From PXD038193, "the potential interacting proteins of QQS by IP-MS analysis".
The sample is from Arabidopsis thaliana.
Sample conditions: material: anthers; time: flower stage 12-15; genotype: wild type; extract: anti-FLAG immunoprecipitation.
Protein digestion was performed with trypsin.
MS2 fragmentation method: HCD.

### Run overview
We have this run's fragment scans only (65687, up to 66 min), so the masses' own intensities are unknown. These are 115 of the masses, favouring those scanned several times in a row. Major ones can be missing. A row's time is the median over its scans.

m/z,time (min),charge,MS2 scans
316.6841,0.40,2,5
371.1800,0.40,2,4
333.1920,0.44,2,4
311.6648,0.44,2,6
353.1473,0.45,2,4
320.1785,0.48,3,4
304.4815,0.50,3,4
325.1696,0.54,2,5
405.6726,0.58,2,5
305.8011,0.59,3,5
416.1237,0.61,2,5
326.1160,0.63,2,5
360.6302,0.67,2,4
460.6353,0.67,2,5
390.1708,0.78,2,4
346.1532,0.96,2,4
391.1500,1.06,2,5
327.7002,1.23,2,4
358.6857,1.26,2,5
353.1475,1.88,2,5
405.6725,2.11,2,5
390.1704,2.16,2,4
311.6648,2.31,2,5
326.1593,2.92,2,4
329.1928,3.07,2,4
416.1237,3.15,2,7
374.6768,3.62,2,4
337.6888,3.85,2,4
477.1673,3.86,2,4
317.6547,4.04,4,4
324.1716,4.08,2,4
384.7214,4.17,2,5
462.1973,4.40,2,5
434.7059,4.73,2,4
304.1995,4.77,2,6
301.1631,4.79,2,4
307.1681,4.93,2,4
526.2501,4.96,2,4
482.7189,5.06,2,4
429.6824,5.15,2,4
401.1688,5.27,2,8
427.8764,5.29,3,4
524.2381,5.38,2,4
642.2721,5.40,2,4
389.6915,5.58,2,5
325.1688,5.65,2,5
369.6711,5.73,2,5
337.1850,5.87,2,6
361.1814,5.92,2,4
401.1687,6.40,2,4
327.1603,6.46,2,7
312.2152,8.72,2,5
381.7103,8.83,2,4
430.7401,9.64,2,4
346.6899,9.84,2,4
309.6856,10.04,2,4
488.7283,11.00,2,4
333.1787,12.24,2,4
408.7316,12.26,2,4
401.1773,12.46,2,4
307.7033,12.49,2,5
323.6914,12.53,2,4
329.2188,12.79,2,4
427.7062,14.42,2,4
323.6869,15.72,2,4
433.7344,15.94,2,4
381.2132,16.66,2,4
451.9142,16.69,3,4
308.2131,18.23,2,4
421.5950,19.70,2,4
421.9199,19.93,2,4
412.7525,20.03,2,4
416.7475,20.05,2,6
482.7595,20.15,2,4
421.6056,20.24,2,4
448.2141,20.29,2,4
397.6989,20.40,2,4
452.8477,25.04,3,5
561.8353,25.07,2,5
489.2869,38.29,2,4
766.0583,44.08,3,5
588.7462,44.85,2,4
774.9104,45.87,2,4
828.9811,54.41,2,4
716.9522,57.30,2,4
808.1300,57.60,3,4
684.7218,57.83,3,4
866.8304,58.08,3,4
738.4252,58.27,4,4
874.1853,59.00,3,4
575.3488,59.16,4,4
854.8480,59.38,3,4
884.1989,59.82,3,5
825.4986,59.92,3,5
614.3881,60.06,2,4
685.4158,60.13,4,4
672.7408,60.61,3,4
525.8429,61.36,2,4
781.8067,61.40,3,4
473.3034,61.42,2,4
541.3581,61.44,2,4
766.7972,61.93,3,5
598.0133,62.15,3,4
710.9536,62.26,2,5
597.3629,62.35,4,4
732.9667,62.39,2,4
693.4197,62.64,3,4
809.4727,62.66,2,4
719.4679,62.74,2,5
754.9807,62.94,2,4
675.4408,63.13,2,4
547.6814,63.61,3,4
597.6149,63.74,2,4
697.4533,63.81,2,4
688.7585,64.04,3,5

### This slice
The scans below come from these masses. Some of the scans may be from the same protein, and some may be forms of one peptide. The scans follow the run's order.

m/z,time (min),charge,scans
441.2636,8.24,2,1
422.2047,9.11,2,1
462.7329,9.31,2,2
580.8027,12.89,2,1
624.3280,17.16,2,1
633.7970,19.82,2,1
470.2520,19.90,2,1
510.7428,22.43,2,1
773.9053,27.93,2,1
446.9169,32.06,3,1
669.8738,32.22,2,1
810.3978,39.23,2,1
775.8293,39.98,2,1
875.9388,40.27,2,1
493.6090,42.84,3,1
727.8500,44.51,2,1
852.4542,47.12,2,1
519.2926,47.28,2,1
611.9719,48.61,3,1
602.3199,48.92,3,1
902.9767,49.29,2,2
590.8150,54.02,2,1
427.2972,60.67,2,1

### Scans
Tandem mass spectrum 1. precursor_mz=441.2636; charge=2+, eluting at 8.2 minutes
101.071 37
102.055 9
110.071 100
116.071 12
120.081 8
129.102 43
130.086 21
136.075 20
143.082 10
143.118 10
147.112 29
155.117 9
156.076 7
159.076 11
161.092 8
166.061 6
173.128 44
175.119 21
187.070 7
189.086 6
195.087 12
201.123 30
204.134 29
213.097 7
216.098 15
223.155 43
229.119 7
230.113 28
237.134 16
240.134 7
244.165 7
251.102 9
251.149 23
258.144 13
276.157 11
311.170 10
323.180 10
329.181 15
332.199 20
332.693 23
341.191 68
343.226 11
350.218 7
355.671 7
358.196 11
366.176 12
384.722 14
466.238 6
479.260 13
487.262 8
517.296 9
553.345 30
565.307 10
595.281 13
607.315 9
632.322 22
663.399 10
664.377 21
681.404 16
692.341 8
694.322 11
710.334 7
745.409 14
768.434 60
ID: no peptide assigned

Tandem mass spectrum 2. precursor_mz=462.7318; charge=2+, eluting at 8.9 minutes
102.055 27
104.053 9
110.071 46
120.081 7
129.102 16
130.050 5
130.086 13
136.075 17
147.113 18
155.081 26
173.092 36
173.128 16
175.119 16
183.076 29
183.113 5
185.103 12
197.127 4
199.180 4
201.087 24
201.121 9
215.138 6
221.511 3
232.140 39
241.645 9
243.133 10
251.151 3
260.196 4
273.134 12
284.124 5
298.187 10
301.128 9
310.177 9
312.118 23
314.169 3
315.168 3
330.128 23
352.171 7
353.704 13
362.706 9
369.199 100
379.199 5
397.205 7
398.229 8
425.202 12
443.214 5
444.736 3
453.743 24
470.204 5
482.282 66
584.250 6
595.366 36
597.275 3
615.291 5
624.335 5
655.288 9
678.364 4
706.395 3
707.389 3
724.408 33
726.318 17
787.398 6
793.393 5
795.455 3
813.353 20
ID: HYGVSAYK
How sure: strong, 95%
Close rivals: none close
What each peak is: {"147.11": "y1", "310.18": "y2", "624.34": "y6", "787.40": "y7", "301.13": "b2", "615.29": "b6", "129.10": "y1-H2O", "130.09": "y1-NH3", "597.28": "b6-H2O", "273.13": "a2", "110.07": "imm H", "136.08": "imm Y"}
Probable co-eluting peptide: EAELIHGR [z=2] - y1 175.12, b2 201.09, y2 232.14, b3 330.13, y3 369.20, b4 443.21, y4 482.28, y5 595.37, y6 724.41

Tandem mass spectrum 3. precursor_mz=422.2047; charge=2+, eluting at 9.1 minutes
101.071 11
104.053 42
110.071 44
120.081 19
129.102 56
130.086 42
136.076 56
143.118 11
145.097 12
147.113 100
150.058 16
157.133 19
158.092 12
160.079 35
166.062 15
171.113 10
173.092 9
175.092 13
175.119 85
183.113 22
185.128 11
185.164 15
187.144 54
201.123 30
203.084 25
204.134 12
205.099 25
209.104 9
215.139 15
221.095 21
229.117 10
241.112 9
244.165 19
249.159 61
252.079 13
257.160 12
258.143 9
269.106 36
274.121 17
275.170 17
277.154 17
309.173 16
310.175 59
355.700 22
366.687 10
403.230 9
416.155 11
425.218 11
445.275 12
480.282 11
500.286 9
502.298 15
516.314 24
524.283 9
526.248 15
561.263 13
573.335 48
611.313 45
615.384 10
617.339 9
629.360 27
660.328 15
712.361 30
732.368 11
ID: MTSSYVR
How sure: strong, 95%
Close rivals: none close
What each peak is: {"175.12": "y1", "524.28": "y4", "611.31": "y5", "712.36": "y6", "158.09": "y1-NH3", "257.16": "y2-NH3", "205.10": "a2", "104.05": "imm M", "136.08": "imm Y"}

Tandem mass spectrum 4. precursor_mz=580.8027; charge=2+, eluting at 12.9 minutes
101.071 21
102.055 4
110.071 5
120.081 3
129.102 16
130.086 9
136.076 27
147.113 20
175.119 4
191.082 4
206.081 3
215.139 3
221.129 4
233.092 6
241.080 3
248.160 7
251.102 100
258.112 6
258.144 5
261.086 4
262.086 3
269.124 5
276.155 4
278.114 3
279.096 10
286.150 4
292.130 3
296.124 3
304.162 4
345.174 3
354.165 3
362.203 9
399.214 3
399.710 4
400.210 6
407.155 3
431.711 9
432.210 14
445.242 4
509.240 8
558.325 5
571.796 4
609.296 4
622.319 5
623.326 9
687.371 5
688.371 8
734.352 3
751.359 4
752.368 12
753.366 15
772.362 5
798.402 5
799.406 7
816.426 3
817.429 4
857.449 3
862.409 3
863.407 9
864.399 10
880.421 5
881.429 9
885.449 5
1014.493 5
ID: ERPPEYLEK
How sure: very strong, 99%
Close rivals: none close
What each peak is: {"147.11": "y1", "276.16": "y2", "286.15": "b2", "609.30": "b5", "772.36": "b6", "885.45": "b7", "1014.49": "b8", "129.10": "y1-H2O", "130.09": "y1-NH3", "258.14": "y2-H2O", "857.45": "y7-H2O", "269.12": "b2-NH3", "102.06": "a1", "571.80": "prec-H2O++", "136.08": "imm Y"}
Probable co-eluting peptide: DYQELM[Oxidation]NTK [z=2] - y2 248.16, b2 279.10, y3 362.20, b3 407.16, y4 509.24, y5 622.32

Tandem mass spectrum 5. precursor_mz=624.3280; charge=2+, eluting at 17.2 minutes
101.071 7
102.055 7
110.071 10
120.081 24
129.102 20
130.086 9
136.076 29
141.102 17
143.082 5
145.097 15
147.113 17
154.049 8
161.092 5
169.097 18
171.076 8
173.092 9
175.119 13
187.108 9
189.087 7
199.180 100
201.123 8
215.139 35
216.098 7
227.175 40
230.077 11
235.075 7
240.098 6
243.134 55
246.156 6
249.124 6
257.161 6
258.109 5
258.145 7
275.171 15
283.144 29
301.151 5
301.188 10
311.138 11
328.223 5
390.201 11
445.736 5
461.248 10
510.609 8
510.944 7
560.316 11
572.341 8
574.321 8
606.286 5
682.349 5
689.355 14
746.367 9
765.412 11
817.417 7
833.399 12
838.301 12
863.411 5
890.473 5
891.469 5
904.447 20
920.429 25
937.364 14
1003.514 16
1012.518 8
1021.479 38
ID: LITSSGDALDQK
How sure: very strong, 99%
Close rivals: none close
What each peak is: {"147.11": "y1", "275.17": "y2", "390.20": "y3", "574.32": "y5", "746.37": "y7", "833.40": "y8", "920.43": "y9", "1021.48": "y10", "227.18": "b2", "328.22": "b3", "129.10": "y1-H2O", "130.09": "y1-NH3", "257.16": "y2-H2O", "258.15": "y2-NH3", "199.18": "a2", "101.07": "imm Q"}

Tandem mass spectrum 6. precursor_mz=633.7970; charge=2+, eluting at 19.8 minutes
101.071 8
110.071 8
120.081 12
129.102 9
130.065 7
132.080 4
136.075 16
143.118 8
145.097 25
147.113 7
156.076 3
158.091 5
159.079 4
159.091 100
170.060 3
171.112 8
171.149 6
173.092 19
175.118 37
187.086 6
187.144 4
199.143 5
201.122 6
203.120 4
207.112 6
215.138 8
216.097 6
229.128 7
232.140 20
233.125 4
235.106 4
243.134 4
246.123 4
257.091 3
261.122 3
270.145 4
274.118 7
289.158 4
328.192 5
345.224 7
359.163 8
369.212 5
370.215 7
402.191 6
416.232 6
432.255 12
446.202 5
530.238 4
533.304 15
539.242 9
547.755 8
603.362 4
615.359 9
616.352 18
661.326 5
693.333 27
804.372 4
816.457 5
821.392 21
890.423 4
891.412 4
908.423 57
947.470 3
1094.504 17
ID: TAWSQC[Carbamidomethyl]TSIGR
How sure: very strong, 99%
Close rivals: none close
What each peak is: {"175.12": "y1", "232.14": "y2", "345.22": "y3", "432.26": "y4", "533.30": "y5", "693.33": "y6", "821.39": "y7", "908.42": "y8", "1094.50": "y9", "547.76": "y9++", "173.09": "b2", "446.20": "b4", "158.09": "y1-NH3", "804.37": "y7-NH3", "402.19": "y7-H2O++", "539.24": "y9-NH3++", "145.10": "a2", "143.12": "internal IG-CO", "171.11": "internal IG", "201.12": "internal SI", "216.10": "internal SQ", "246.12": "internal WS-CO", "274.12": "internal WS", "101.07": "imm Q", "159.09": "imm W"}

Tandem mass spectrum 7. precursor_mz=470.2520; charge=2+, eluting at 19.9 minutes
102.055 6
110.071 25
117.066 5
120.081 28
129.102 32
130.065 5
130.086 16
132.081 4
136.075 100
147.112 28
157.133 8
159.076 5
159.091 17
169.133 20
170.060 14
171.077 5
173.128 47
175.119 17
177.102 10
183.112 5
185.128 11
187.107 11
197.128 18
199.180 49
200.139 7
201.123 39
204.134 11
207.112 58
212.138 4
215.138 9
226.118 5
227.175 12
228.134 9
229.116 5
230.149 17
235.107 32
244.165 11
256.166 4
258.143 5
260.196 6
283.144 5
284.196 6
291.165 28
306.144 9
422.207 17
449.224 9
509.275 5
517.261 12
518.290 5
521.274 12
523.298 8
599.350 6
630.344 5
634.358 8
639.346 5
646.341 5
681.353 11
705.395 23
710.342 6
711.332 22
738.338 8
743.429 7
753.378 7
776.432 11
ID: YAALVMSGK
How sure: very strong, 99%
Close rivals: none close
What each peak is: {"147.11": "y1", "204.13": "y2", "291.17": "y3", "422.21": "y4", "521.27": "y5", "634.36": "y6", "705.40": "y7", "776.43": "y8", "235.11": "b2", "306.14": "b3", "129.10": "y1-H2O", "130.09": "y1-NH3", "187.11": "y2-NH3", "207.11": "a2", "256.17": "internal AAL", "284.20": "internal ALV", "136.08": "imm Y"}

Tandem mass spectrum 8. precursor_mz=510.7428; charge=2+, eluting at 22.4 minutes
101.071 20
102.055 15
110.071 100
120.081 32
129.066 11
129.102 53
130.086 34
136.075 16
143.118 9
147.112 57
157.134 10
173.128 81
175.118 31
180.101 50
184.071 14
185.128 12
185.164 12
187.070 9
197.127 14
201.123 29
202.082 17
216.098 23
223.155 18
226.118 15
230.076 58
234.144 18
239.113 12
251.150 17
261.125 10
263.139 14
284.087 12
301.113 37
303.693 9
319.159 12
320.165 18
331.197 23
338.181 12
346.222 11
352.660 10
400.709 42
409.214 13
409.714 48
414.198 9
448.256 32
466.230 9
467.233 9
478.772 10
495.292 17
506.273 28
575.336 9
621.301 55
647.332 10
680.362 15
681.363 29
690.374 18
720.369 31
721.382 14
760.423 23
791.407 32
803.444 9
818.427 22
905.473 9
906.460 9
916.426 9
ID: NDAVDSMLR
How sure: very strong, 99%
Close rivals: none close
What each peak is: {"175.12": "y1", "506.27": "y4", "621.30": "y5", "720.37": "y6", "791.41": "y7", "230.08": "b2", "301.11": "b3", "284.09": "b3-NH3", "202.08": "a2"}

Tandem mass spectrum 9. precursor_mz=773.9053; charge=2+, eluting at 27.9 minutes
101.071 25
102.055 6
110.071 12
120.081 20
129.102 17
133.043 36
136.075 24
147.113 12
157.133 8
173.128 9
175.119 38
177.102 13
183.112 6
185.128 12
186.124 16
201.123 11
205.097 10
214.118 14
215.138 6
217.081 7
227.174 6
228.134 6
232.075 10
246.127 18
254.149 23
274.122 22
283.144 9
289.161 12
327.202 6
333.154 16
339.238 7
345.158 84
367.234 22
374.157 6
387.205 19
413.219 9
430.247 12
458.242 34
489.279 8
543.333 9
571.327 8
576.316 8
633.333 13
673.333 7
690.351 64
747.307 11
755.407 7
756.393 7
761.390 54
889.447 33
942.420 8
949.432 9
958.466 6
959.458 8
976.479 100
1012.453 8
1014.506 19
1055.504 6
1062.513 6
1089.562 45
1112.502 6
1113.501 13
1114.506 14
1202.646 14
ID: LAC[Carbamidomethyl]LLSQAGGSTVNR
How sure: very strong, 99%
Close rivals: none close
What each peak is: {"175.12": "y1", "289.16": "y2", "489.28": "y4", "633.33": "y6", "690.35": "y7", "761.39": "y8", "889.45": "y9", "976.48": "y10", "1089.56": "y11", "1202.65": "y12", "185.13": "b2", "345.16": "b3", "458.24": "b4", "571.33": "b5", "958.47": "y10-H2O", "959.46": "y10-NH3", "157.13": "a2", "430.25": "a4", "543.33": "a5", "173.13": "internal LS-CO", "183.11": "internal LS-H2O", "186.12": "internal VN-CO", "201.12": "internal LS", "214.12": "internal VN", "227.17": "internal LL", "232.08": "internal AC[Carbamidomethyl]", "246.13": "internal C[Carbamidomethyl]L-CO", "274.12": "internal C[Carbamidomethyl]L", "387.21": "internal C[Carbamidomethyl]LL", "101.07": "imm Q", "133.04": "imm C(cam)"}

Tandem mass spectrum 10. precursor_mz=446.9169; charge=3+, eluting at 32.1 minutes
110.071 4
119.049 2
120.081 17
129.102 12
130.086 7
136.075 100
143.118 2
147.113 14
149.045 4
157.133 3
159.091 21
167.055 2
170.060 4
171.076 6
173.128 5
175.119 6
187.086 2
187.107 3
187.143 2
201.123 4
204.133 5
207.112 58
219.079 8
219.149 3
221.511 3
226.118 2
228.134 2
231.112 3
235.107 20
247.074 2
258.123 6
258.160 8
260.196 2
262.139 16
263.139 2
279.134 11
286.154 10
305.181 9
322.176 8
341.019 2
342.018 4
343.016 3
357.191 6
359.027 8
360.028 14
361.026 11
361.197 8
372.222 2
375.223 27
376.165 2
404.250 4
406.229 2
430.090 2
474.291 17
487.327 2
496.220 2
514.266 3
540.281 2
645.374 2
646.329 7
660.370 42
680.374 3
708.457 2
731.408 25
ID: DGSVHIVNIVTGK
How sure: strong, 90%
Close rivals: none close
What each peak is: {"147.11": "y1", "204.13": "y2", "305.18": "y3", "404.25": "y4", "496.22": "b5", "129.10": "y1-H2O", "130.09": "y1-NH3", "187.11": "y2-NH3", "110.07": "imm H"}

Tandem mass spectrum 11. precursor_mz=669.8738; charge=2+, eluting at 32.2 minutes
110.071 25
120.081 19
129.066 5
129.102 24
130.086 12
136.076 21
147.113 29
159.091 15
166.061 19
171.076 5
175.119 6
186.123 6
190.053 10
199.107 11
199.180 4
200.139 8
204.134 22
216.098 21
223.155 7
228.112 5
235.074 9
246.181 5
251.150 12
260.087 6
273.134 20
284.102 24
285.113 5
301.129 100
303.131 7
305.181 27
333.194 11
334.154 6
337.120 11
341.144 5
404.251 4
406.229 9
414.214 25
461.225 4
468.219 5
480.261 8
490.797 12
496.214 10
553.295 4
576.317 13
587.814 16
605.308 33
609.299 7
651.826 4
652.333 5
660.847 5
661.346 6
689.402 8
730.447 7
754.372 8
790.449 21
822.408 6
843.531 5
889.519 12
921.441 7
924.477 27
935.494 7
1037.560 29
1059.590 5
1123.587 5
The same neutral mass as scan 10, in a different charge state and at about the same time. Shared peaks include scan 10's b5, y1, y2, y3 and y4.
ID: DGSVHIVNIVTGK
How sure: very strong, 99%
Close rivals: none close
What each peak is: {"147.11": "y1", "204.13": "y2", "305.18": "y3", "404.25": "y4", "730.45": "y7", "843.53": "y8", "490.80": "y9++", "260.09": "b3", "496.21": "b5", "609.30": "b6", "822.41": "b8", "935.49": "b9", "129.10": "y1-H2O", "130.09": "y1-NH3", "186.12": "y2-H2O", "341.14": "b4-H2O", "587.81": "b12-H2O++", "468.22": "a5", "110.07": "imm H"}

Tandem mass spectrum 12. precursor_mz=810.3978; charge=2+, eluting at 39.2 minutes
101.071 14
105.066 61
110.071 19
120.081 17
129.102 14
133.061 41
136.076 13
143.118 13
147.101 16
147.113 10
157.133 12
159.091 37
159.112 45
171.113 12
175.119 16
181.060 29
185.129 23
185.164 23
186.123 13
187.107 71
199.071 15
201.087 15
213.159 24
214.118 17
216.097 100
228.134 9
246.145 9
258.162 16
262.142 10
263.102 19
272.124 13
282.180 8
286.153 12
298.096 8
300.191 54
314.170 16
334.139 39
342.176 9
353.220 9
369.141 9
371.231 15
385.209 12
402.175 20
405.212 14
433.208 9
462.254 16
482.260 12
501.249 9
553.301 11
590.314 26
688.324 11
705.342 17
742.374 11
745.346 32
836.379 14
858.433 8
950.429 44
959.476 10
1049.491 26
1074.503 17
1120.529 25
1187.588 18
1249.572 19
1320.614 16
ID: SVLAEAVNMDGASLDK
How sure: very strong, 99%
Close rivals: none close
What each peak is: {"147.11": "y1", "262.14": "y2", "462.25": "y4", "590.31": "y6", "705.34": "y7", "836.38": "y8", "950.43": "y9", "1049.49": "y10", "1120.53": "y11", "1249.57": "y12", "1320.61": "y13", "187.11": "b2", "300.19": "b3", "371.23": "b4", "129.10": "y1-H2O", "282.18": "b3-H2O", "353.22": "b4-H2O", "482.26": "b5-H2O", "553.30": "b6-H2O", "159.11": "a2", "216.10": "internal GAS", "272.12": "internal AEA", "314.17": "internal LAE", "385.21": "internal LAEA"}

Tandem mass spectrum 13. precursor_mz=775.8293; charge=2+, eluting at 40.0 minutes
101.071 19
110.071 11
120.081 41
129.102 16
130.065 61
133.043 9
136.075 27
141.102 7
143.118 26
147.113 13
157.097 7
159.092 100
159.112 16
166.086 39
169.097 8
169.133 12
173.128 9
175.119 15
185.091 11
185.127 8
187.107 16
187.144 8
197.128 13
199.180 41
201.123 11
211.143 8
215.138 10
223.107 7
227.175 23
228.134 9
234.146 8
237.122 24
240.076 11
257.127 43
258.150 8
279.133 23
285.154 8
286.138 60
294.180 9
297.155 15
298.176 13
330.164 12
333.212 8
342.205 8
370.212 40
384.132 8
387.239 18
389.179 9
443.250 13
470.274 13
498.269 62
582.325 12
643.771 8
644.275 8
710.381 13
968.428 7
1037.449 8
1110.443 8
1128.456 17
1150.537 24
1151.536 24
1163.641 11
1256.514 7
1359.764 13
ID: ILDQGHC[Carbamidomethyl]GSC[Carbamidomethyl]WAF
How sure: strong, 85%
Close rivals: something unlisted [very weak, 15%]
What each peak is: {"166.09": "y1", "237.12": "y2", "227.18": "b2", "342.21": "b3", "968.43": "b9", "1128.46": "b10", "1110.44": "b10-H2O", "199.18": "a2", "101.07": "imm Q", "110.07": "imm H", "120.08": "imm F", "133.04": "imm C(cam)", "159.09": "imm W"}

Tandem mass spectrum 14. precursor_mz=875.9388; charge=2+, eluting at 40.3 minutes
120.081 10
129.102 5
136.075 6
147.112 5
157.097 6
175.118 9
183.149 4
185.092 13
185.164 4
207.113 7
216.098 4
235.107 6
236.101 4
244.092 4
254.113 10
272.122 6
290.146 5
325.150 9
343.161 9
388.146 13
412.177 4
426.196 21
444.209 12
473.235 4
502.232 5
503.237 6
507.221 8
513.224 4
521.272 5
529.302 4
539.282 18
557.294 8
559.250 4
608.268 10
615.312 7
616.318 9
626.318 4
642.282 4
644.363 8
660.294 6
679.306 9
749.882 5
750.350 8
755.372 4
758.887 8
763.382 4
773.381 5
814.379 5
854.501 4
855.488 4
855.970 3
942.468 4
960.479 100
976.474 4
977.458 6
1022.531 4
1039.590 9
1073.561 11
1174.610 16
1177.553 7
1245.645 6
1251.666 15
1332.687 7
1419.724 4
ID: FSPSSATIPLAATGGMDK
How sure: very strong, 99%
Close rivals: none close
What each peak is: {"147.11": "y1", "507.22": "y5", "608.27": "y6", "679.31": "y7", "750.35": "y8", "960.48": "y10", "1073.56": "y11", "1174.61": "y12", "1245.65": "y13", "1332.69": "y14", "758.89": "y16++", "235.11": "b2", "129.10": "y1-H2O", "942.47": "y10-H2O", "749.88": "y16-H2O++", "559.25": "b6-H2O", "660.29": "b7-H2O", "773.38": "b8-H2O", "207.11": "a2", "157.10": "internal SP-CO", "185.09": "internal SP", "216.10": "internal TGG", "254.11": "internal SPS-H2O", "272.12": "internal SPS", "343.16": "internal PSSA", "444.21": "internal PSSAT", "557.29": "internal PSSATI", "120.08": "imm F"}

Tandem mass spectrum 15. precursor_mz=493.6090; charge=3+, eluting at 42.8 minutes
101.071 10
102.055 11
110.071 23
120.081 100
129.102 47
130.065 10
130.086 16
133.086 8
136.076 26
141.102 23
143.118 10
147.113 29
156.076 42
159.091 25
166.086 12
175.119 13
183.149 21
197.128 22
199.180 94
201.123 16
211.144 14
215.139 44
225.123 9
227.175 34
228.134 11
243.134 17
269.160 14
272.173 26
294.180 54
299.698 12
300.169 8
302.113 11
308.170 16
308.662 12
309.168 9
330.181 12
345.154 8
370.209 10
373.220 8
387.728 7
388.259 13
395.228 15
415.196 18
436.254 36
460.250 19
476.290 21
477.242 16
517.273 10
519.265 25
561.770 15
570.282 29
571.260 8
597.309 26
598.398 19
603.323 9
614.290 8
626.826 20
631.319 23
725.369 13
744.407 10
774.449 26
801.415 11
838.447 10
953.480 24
ID: LIIWDLQHSTPR
How sure: very strong, 99%
Close rivals: none close
What each peak is: {"175.12": "y1", "272.17": "y2", "373.22": "y3", "460.25": "y4", "597.31": "y5", "725.37": "y6", "838.45": "y7", "953.48": "y8", "477.24": "y8++", "570.28": "y9++", "626.83": "y10++", "227.18": "b2", "561.77": "y9-NH3++", "199.18": "a2", "415.20": "internal IWD", "101.07": "imm Q", "110.07": "imm H", "159.09": "imm W"}

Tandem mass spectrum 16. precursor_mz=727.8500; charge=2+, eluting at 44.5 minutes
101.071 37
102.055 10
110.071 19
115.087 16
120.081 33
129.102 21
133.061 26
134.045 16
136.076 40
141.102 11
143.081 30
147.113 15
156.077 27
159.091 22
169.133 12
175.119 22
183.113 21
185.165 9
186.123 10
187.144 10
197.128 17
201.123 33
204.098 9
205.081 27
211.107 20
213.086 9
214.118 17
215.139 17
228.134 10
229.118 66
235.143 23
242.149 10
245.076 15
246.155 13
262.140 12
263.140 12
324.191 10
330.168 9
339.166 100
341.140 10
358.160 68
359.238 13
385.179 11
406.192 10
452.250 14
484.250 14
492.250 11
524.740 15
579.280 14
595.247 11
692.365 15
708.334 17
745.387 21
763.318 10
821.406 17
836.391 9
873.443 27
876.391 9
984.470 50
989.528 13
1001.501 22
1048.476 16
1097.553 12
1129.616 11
ID: IDEIYELSMVDK
How sure: strong, 90%
Close rivals: none close
What each peak is: {"147.11": "y1", "262.14": "y2", "492.25": "y4", "579.28": "y5", "692.37": "y6", "821.41": "y7", "984.47": "y8", "1097.55": "y9", "229.12": "b2", "358.16": "b3", "129.10": "y1-H2O", "211.11": "b2-H2O", "201.12": "a2", "330.17": "a3", "102.06": "imm E", "136.08": "imm Y"}

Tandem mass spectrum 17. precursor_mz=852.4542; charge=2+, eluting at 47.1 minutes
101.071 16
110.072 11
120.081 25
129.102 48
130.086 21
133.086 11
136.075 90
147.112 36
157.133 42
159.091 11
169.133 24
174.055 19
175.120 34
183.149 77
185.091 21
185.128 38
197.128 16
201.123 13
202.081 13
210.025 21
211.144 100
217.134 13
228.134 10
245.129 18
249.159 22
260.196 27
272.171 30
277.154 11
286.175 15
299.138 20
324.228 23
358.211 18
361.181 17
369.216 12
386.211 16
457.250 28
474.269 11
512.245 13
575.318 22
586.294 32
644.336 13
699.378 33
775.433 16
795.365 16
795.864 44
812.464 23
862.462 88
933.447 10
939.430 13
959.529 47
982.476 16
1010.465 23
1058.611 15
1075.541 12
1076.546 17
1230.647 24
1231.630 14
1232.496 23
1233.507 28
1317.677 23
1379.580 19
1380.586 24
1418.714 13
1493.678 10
ID: AITTSGDVFLLEANPR
How sure: very strong, 99%
Close rivals: none close
What each peak is: {"175.12": "y1", "272.17": "y2", "386.21": "y3", "457.25": "y4", "586.29": "y5", "699.38": "y6", "812.46": "y7", "959.53": "y8", "1230.65": "y11", "1317.68": "y12", "1418.71": "y13", "185.13": "b2", "286.18": "b3", "369.22": "b4-H2O", "157.13": "a2", "120.08": "imm F"}

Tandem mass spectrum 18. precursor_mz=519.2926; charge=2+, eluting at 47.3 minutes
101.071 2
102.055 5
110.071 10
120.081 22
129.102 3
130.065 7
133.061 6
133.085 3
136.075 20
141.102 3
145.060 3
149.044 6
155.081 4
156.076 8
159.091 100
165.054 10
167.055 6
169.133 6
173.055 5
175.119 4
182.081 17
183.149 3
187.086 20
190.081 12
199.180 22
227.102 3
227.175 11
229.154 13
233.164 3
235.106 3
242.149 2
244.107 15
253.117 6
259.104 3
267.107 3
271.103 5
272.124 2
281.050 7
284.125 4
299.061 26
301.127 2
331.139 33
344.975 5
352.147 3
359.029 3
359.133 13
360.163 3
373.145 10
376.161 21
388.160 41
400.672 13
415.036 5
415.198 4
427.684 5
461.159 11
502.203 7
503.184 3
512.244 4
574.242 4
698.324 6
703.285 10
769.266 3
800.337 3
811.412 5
Relative to scan 15, this peptide measures about 441.23 Da lighter. Recurring here: that scan's b2. Moved by the same mass: scan 15's y5 to 156.08 (y1 here), y8 to 512.24 (y4 here).
ID: LIIWDLQH
How sure: weak, 55%
Close rivals: something unlisted [weak, 45%]
What each peak is: {"156.08": "y1", "512.24": "y4", "698.32": "y5", "811.41": "y6", "227.18": "b2", "267.11": "y2-NH3", "199.18": "a2", "415.20": "internal IWD", "101.07": "imm Q", "110.07": "imm H", "159.09": "imm W"}

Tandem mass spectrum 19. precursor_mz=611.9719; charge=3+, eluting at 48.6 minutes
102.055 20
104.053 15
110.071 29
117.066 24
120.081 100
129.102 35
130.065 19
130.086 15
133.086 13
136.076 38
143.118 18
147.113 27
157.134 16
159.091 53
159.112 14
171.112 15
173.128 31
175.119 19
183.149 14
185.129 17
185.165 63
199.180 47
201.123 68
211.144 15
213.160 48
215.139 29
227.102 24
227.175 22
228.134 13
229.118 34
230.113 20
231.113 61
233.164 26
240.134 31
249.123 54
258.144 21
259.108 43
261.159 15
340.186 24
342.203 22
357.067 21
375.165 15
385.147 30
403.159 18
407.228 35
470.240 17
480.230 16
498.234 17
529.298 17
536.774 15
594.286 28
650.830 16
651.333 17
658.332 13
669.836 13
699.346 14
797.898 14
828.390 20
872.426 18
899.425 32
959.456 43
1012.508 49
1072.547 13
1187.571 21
ID: EFGSLLDLSDVNHPYK
How sure: very strong, 99%
Close rivals: none close
What each peak is: {"147.11": "y1", "407.23": "y3", "658.33": "y5", "872.43": "y7", "959.46": "y8", "480.23": "y8++", "1072.55": "y9", "536.77": "y9++", "1187.57": "y10", "594.29": "y10++", "650.83": "y11++", "129.10": "y1-H2O", "130.09": "y1-NH3", "259.11": "b2-H2O", "403.16": "b4-H2O", "102.06": "a1", "249.12": "a2", "240.13": "internal GSL-H2O", "258.14": "internal GSL", "342.20": "internal LLD", "110.07": "imm H", "120.08": "imm F", "136.08": "imm Y", "651.33": "y11++ iso1"}

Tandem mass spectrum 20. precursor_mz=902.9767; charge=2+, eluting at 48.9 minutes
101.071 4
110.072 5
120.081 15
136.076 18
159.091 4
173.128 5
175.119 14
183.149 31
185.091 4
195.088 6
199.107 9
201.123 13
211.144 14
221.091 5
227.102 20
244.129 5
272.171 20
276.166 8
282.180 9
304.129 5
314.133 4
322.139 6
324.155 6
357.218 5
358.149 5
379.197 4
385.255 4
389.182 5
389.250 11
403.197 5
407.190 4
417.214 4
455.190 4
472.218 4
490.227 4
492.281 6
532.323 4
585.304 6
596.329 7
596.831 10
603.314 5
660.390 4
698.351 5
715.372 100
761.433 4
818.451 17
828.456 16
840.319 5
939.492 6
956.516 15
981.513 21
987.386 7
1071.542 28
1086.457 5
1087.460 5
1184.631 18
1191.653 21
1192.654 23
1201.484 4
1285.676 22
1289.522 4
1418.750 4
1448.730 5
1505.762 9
ID: LSVGYTLDQIPNDITR
How sure: very strong, 99%
Close rivals: none close
What each peak is: {"175.12": "y1", "276.17": "y2", "389.25": "y3", "715.37": "y6", "828.46": "y7", "956.52": "y8", "1071.54": "y9", "1184.63": "y10", "1285.68": "y11", "1448.73": "y12", "1505.76": "y13", "201.12": "b2", "698.35": "y6-NH3", "939.49": "y8-NH3", "282.18": "b3-H2O", "603.31": "b6-H2O", "173.13": "a2", "183.15": "internal IP-CO", "211.14": "internal IP", "221.09": "internal GY", "244.13": "internal SVG", "304.13": "internal GYT-H2O", "322.14": "internal GYT", "407.19": "internal SVGY", "101.07": "imm Q", "136.08": "imm Y"}
Probable co-eluting peptide: NDNSHGTNFVDSPEPIYGTQFLPR [z=3] - y2 272.17, y3 385.26, y4 532.32, y6 761.43, y7 818.45, b8 840.32, y8 981.51, b9 987.39, b10 1086.46, y10 1191.65, b11 1201.48

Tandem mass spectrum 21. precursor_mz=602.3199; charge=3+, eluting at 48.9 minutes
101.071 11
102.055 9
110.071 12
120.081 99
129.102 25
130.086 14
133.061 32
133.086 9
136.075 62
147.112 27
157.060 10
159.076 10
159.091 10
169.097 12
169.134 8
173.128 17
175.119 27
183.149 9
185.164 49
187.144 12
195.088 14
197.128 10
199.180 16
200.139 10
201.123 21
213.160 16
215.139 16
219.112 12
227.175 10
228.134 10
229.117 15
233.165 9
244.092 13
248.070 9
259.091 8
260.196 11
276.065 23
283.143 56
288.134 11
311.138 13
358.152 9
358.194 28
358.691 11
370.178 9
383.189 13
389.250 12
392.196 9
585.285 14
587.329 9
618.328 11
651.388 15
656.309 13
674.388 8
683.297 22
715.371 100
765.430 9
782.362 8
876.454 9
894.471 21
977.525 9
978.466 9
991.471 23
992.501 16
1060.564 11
Same neutral mass as scan 20, at another charge and at about the same time. Shared peaks include scan 20's b2, y1, y3 and y6.
ID: LSVGYTLDQIPNDITR
How sure: strong, 90%
Close rivals: none close
What each peak is: {"175.12": "y1", "389.25": "y3", "715.37": "y6", "201.12": "b2", "173.13": "a2", "101.07": "imm Q", "136.08": "imm Y"}

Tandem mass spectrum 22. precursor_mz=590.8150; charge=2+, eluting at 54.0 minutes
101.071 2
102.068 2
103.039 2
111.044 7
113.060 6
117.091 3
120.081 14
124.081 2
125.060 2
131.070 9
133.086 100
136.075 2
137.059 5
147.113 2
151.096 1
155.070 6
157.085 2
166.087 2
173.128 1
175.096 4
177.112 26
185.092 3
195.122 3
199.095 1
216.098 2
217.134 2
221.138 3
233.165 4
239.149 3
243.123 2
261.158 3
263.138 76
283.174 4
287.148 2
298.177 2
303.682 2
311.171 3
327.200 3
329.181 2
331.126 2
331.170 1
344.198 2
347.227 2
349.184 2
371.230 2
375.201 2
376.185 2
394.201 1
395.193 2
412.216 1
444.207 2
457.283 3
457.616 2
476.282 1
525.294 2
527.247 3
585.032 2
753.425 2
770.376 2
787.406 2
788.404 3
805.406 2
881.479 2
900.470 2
ID: FLDTNLTIPF
How sure: very strong, 98%
Close rivals: none close
What each peak is: {"166.09": "y1", "263.14": "y2", "261.16": "b2", "376.19": "b3", "805.41": "b7", "233.17": "a2", "311.17": "internal TNL-H2O", "329.18": "internal TNL", "331.13": "internal DTN", "444.21": "internal LDTN", "120.08": "imm F"}

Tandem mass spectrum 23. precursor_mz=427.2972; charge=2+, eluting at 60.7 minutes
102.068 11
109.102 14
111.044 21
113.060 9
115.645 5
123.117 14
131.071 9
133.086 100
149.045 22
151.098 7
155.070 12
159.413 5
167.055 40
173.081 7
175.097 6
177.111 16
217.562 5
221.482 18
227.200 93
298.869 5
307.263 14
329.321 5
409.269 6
ID: no peptide assigned

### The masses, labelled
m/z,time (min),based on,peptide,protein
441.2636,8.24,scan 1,unknown,-
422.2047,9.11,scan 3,MTSSYVR,hypothetical protein (A0A7G2EEC1)
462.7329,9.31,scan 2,HYGVSAYK,CATHB2
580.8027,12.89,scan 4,ERPPEYLEK,hypothetical protein (A0A7G2EEC1)
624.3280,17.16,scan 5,LITSSGDALDQK,CARB
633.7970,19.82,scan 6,TAWSQC[Carbamidomethyl]TSIGR,CATHB2
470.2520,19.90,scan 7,YAALVMSGK,CARB
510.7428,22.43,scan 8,NDAVDSMLR,hypothetical protein (A0A7G2EEC1)
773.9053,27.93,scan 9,LAC[Carbamidomethyl]LLSQAGGSTVNR,NUP96
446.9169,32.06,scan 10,DGSVHIVNIVTGK,Leucine-rich repeat and WD repeat-containing protein 1 (A0A7G2E253)
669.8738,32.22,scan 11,DGSVHIVNIVTGK,Leucine-rich repeat and WD repeat-containing protein 1 (A0A7G2E253)
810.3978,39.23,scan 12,SVLAEAVNMDGASLDK,TIF3K1
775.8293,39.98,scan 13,ILDQGHC[Carbamidomethyl]GSC[Carbamidomethyl]WAF,CATHB2 (or a close relative)
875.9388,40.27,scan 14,FSPSSATIPLAATGGMDK,Leucine-rich repeat and WD repeat-containing protein 1 (A0A7G2E253)
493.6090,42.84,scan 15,LIIWDLQHSTPR,Leucine-rich repeat and WD repeat-containing protein 1 (A0A7G2E253)
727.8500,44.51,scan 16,IDEIYELSMVDK,CARB
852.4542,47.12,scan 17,AITTSGDVFLLEANPR,CARB
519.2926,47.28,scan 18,LIIWDLQH (uncertain),"Leucine-rich repeat and WD repeat-containing protein 1 (A0A7G2E253), if the peptide is right"
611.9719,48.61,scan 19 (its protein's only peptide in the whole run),EFGSLLDLSDVNHPYK,TH2 (rests on one peptide)
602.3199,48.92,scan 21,LSVGYTLDQIPNDITR,CARB
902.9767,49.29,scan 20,LSVGYTLDQIPNDITR,CARB
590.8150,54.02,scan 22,FLDTNLTIPF,hypothetical protein (A0A7G2EEC1)
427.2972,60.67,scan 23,unknown,-

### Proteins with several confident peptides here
- Scans 2, 6 and 13: 3 peptides of Cathepsin B-like protease 2 (CATHB2, Q93VC9). These scans cover residues 114-137 and 235-242 of its 362 residues. 1 of the peptides could also come from a close relative.
- Scans 3, 4, 8 and 22: 4 peptides of hypothetical protein (AT9943_LOCUS7852, A0A7G2EEC1). These scans cover residues 78-86, 118-126, 140-146 and 259-268 of its 2252 residues.
- Scans 5, 7, 16, 17, 20 and 21: 5 peptides of Carbamoyl phosphate synthase arginine-specific large chain, chloroplastic (CARB, Q42601). These scans cover residues 418-433, 540-551, 935-950, 969-977 and 1119-1130 of its 1187 residues.
- Scans 10, 11, 14 and 15: 3 peptides of Leucine-rich repeat and WD repeat-containing protein 1 (AT9943_LOCUS5251, A0A7G2E253). These scans cover residues 846-858, 875-892 and 894-905 of its 990 residues. Scan 18 may belong here too.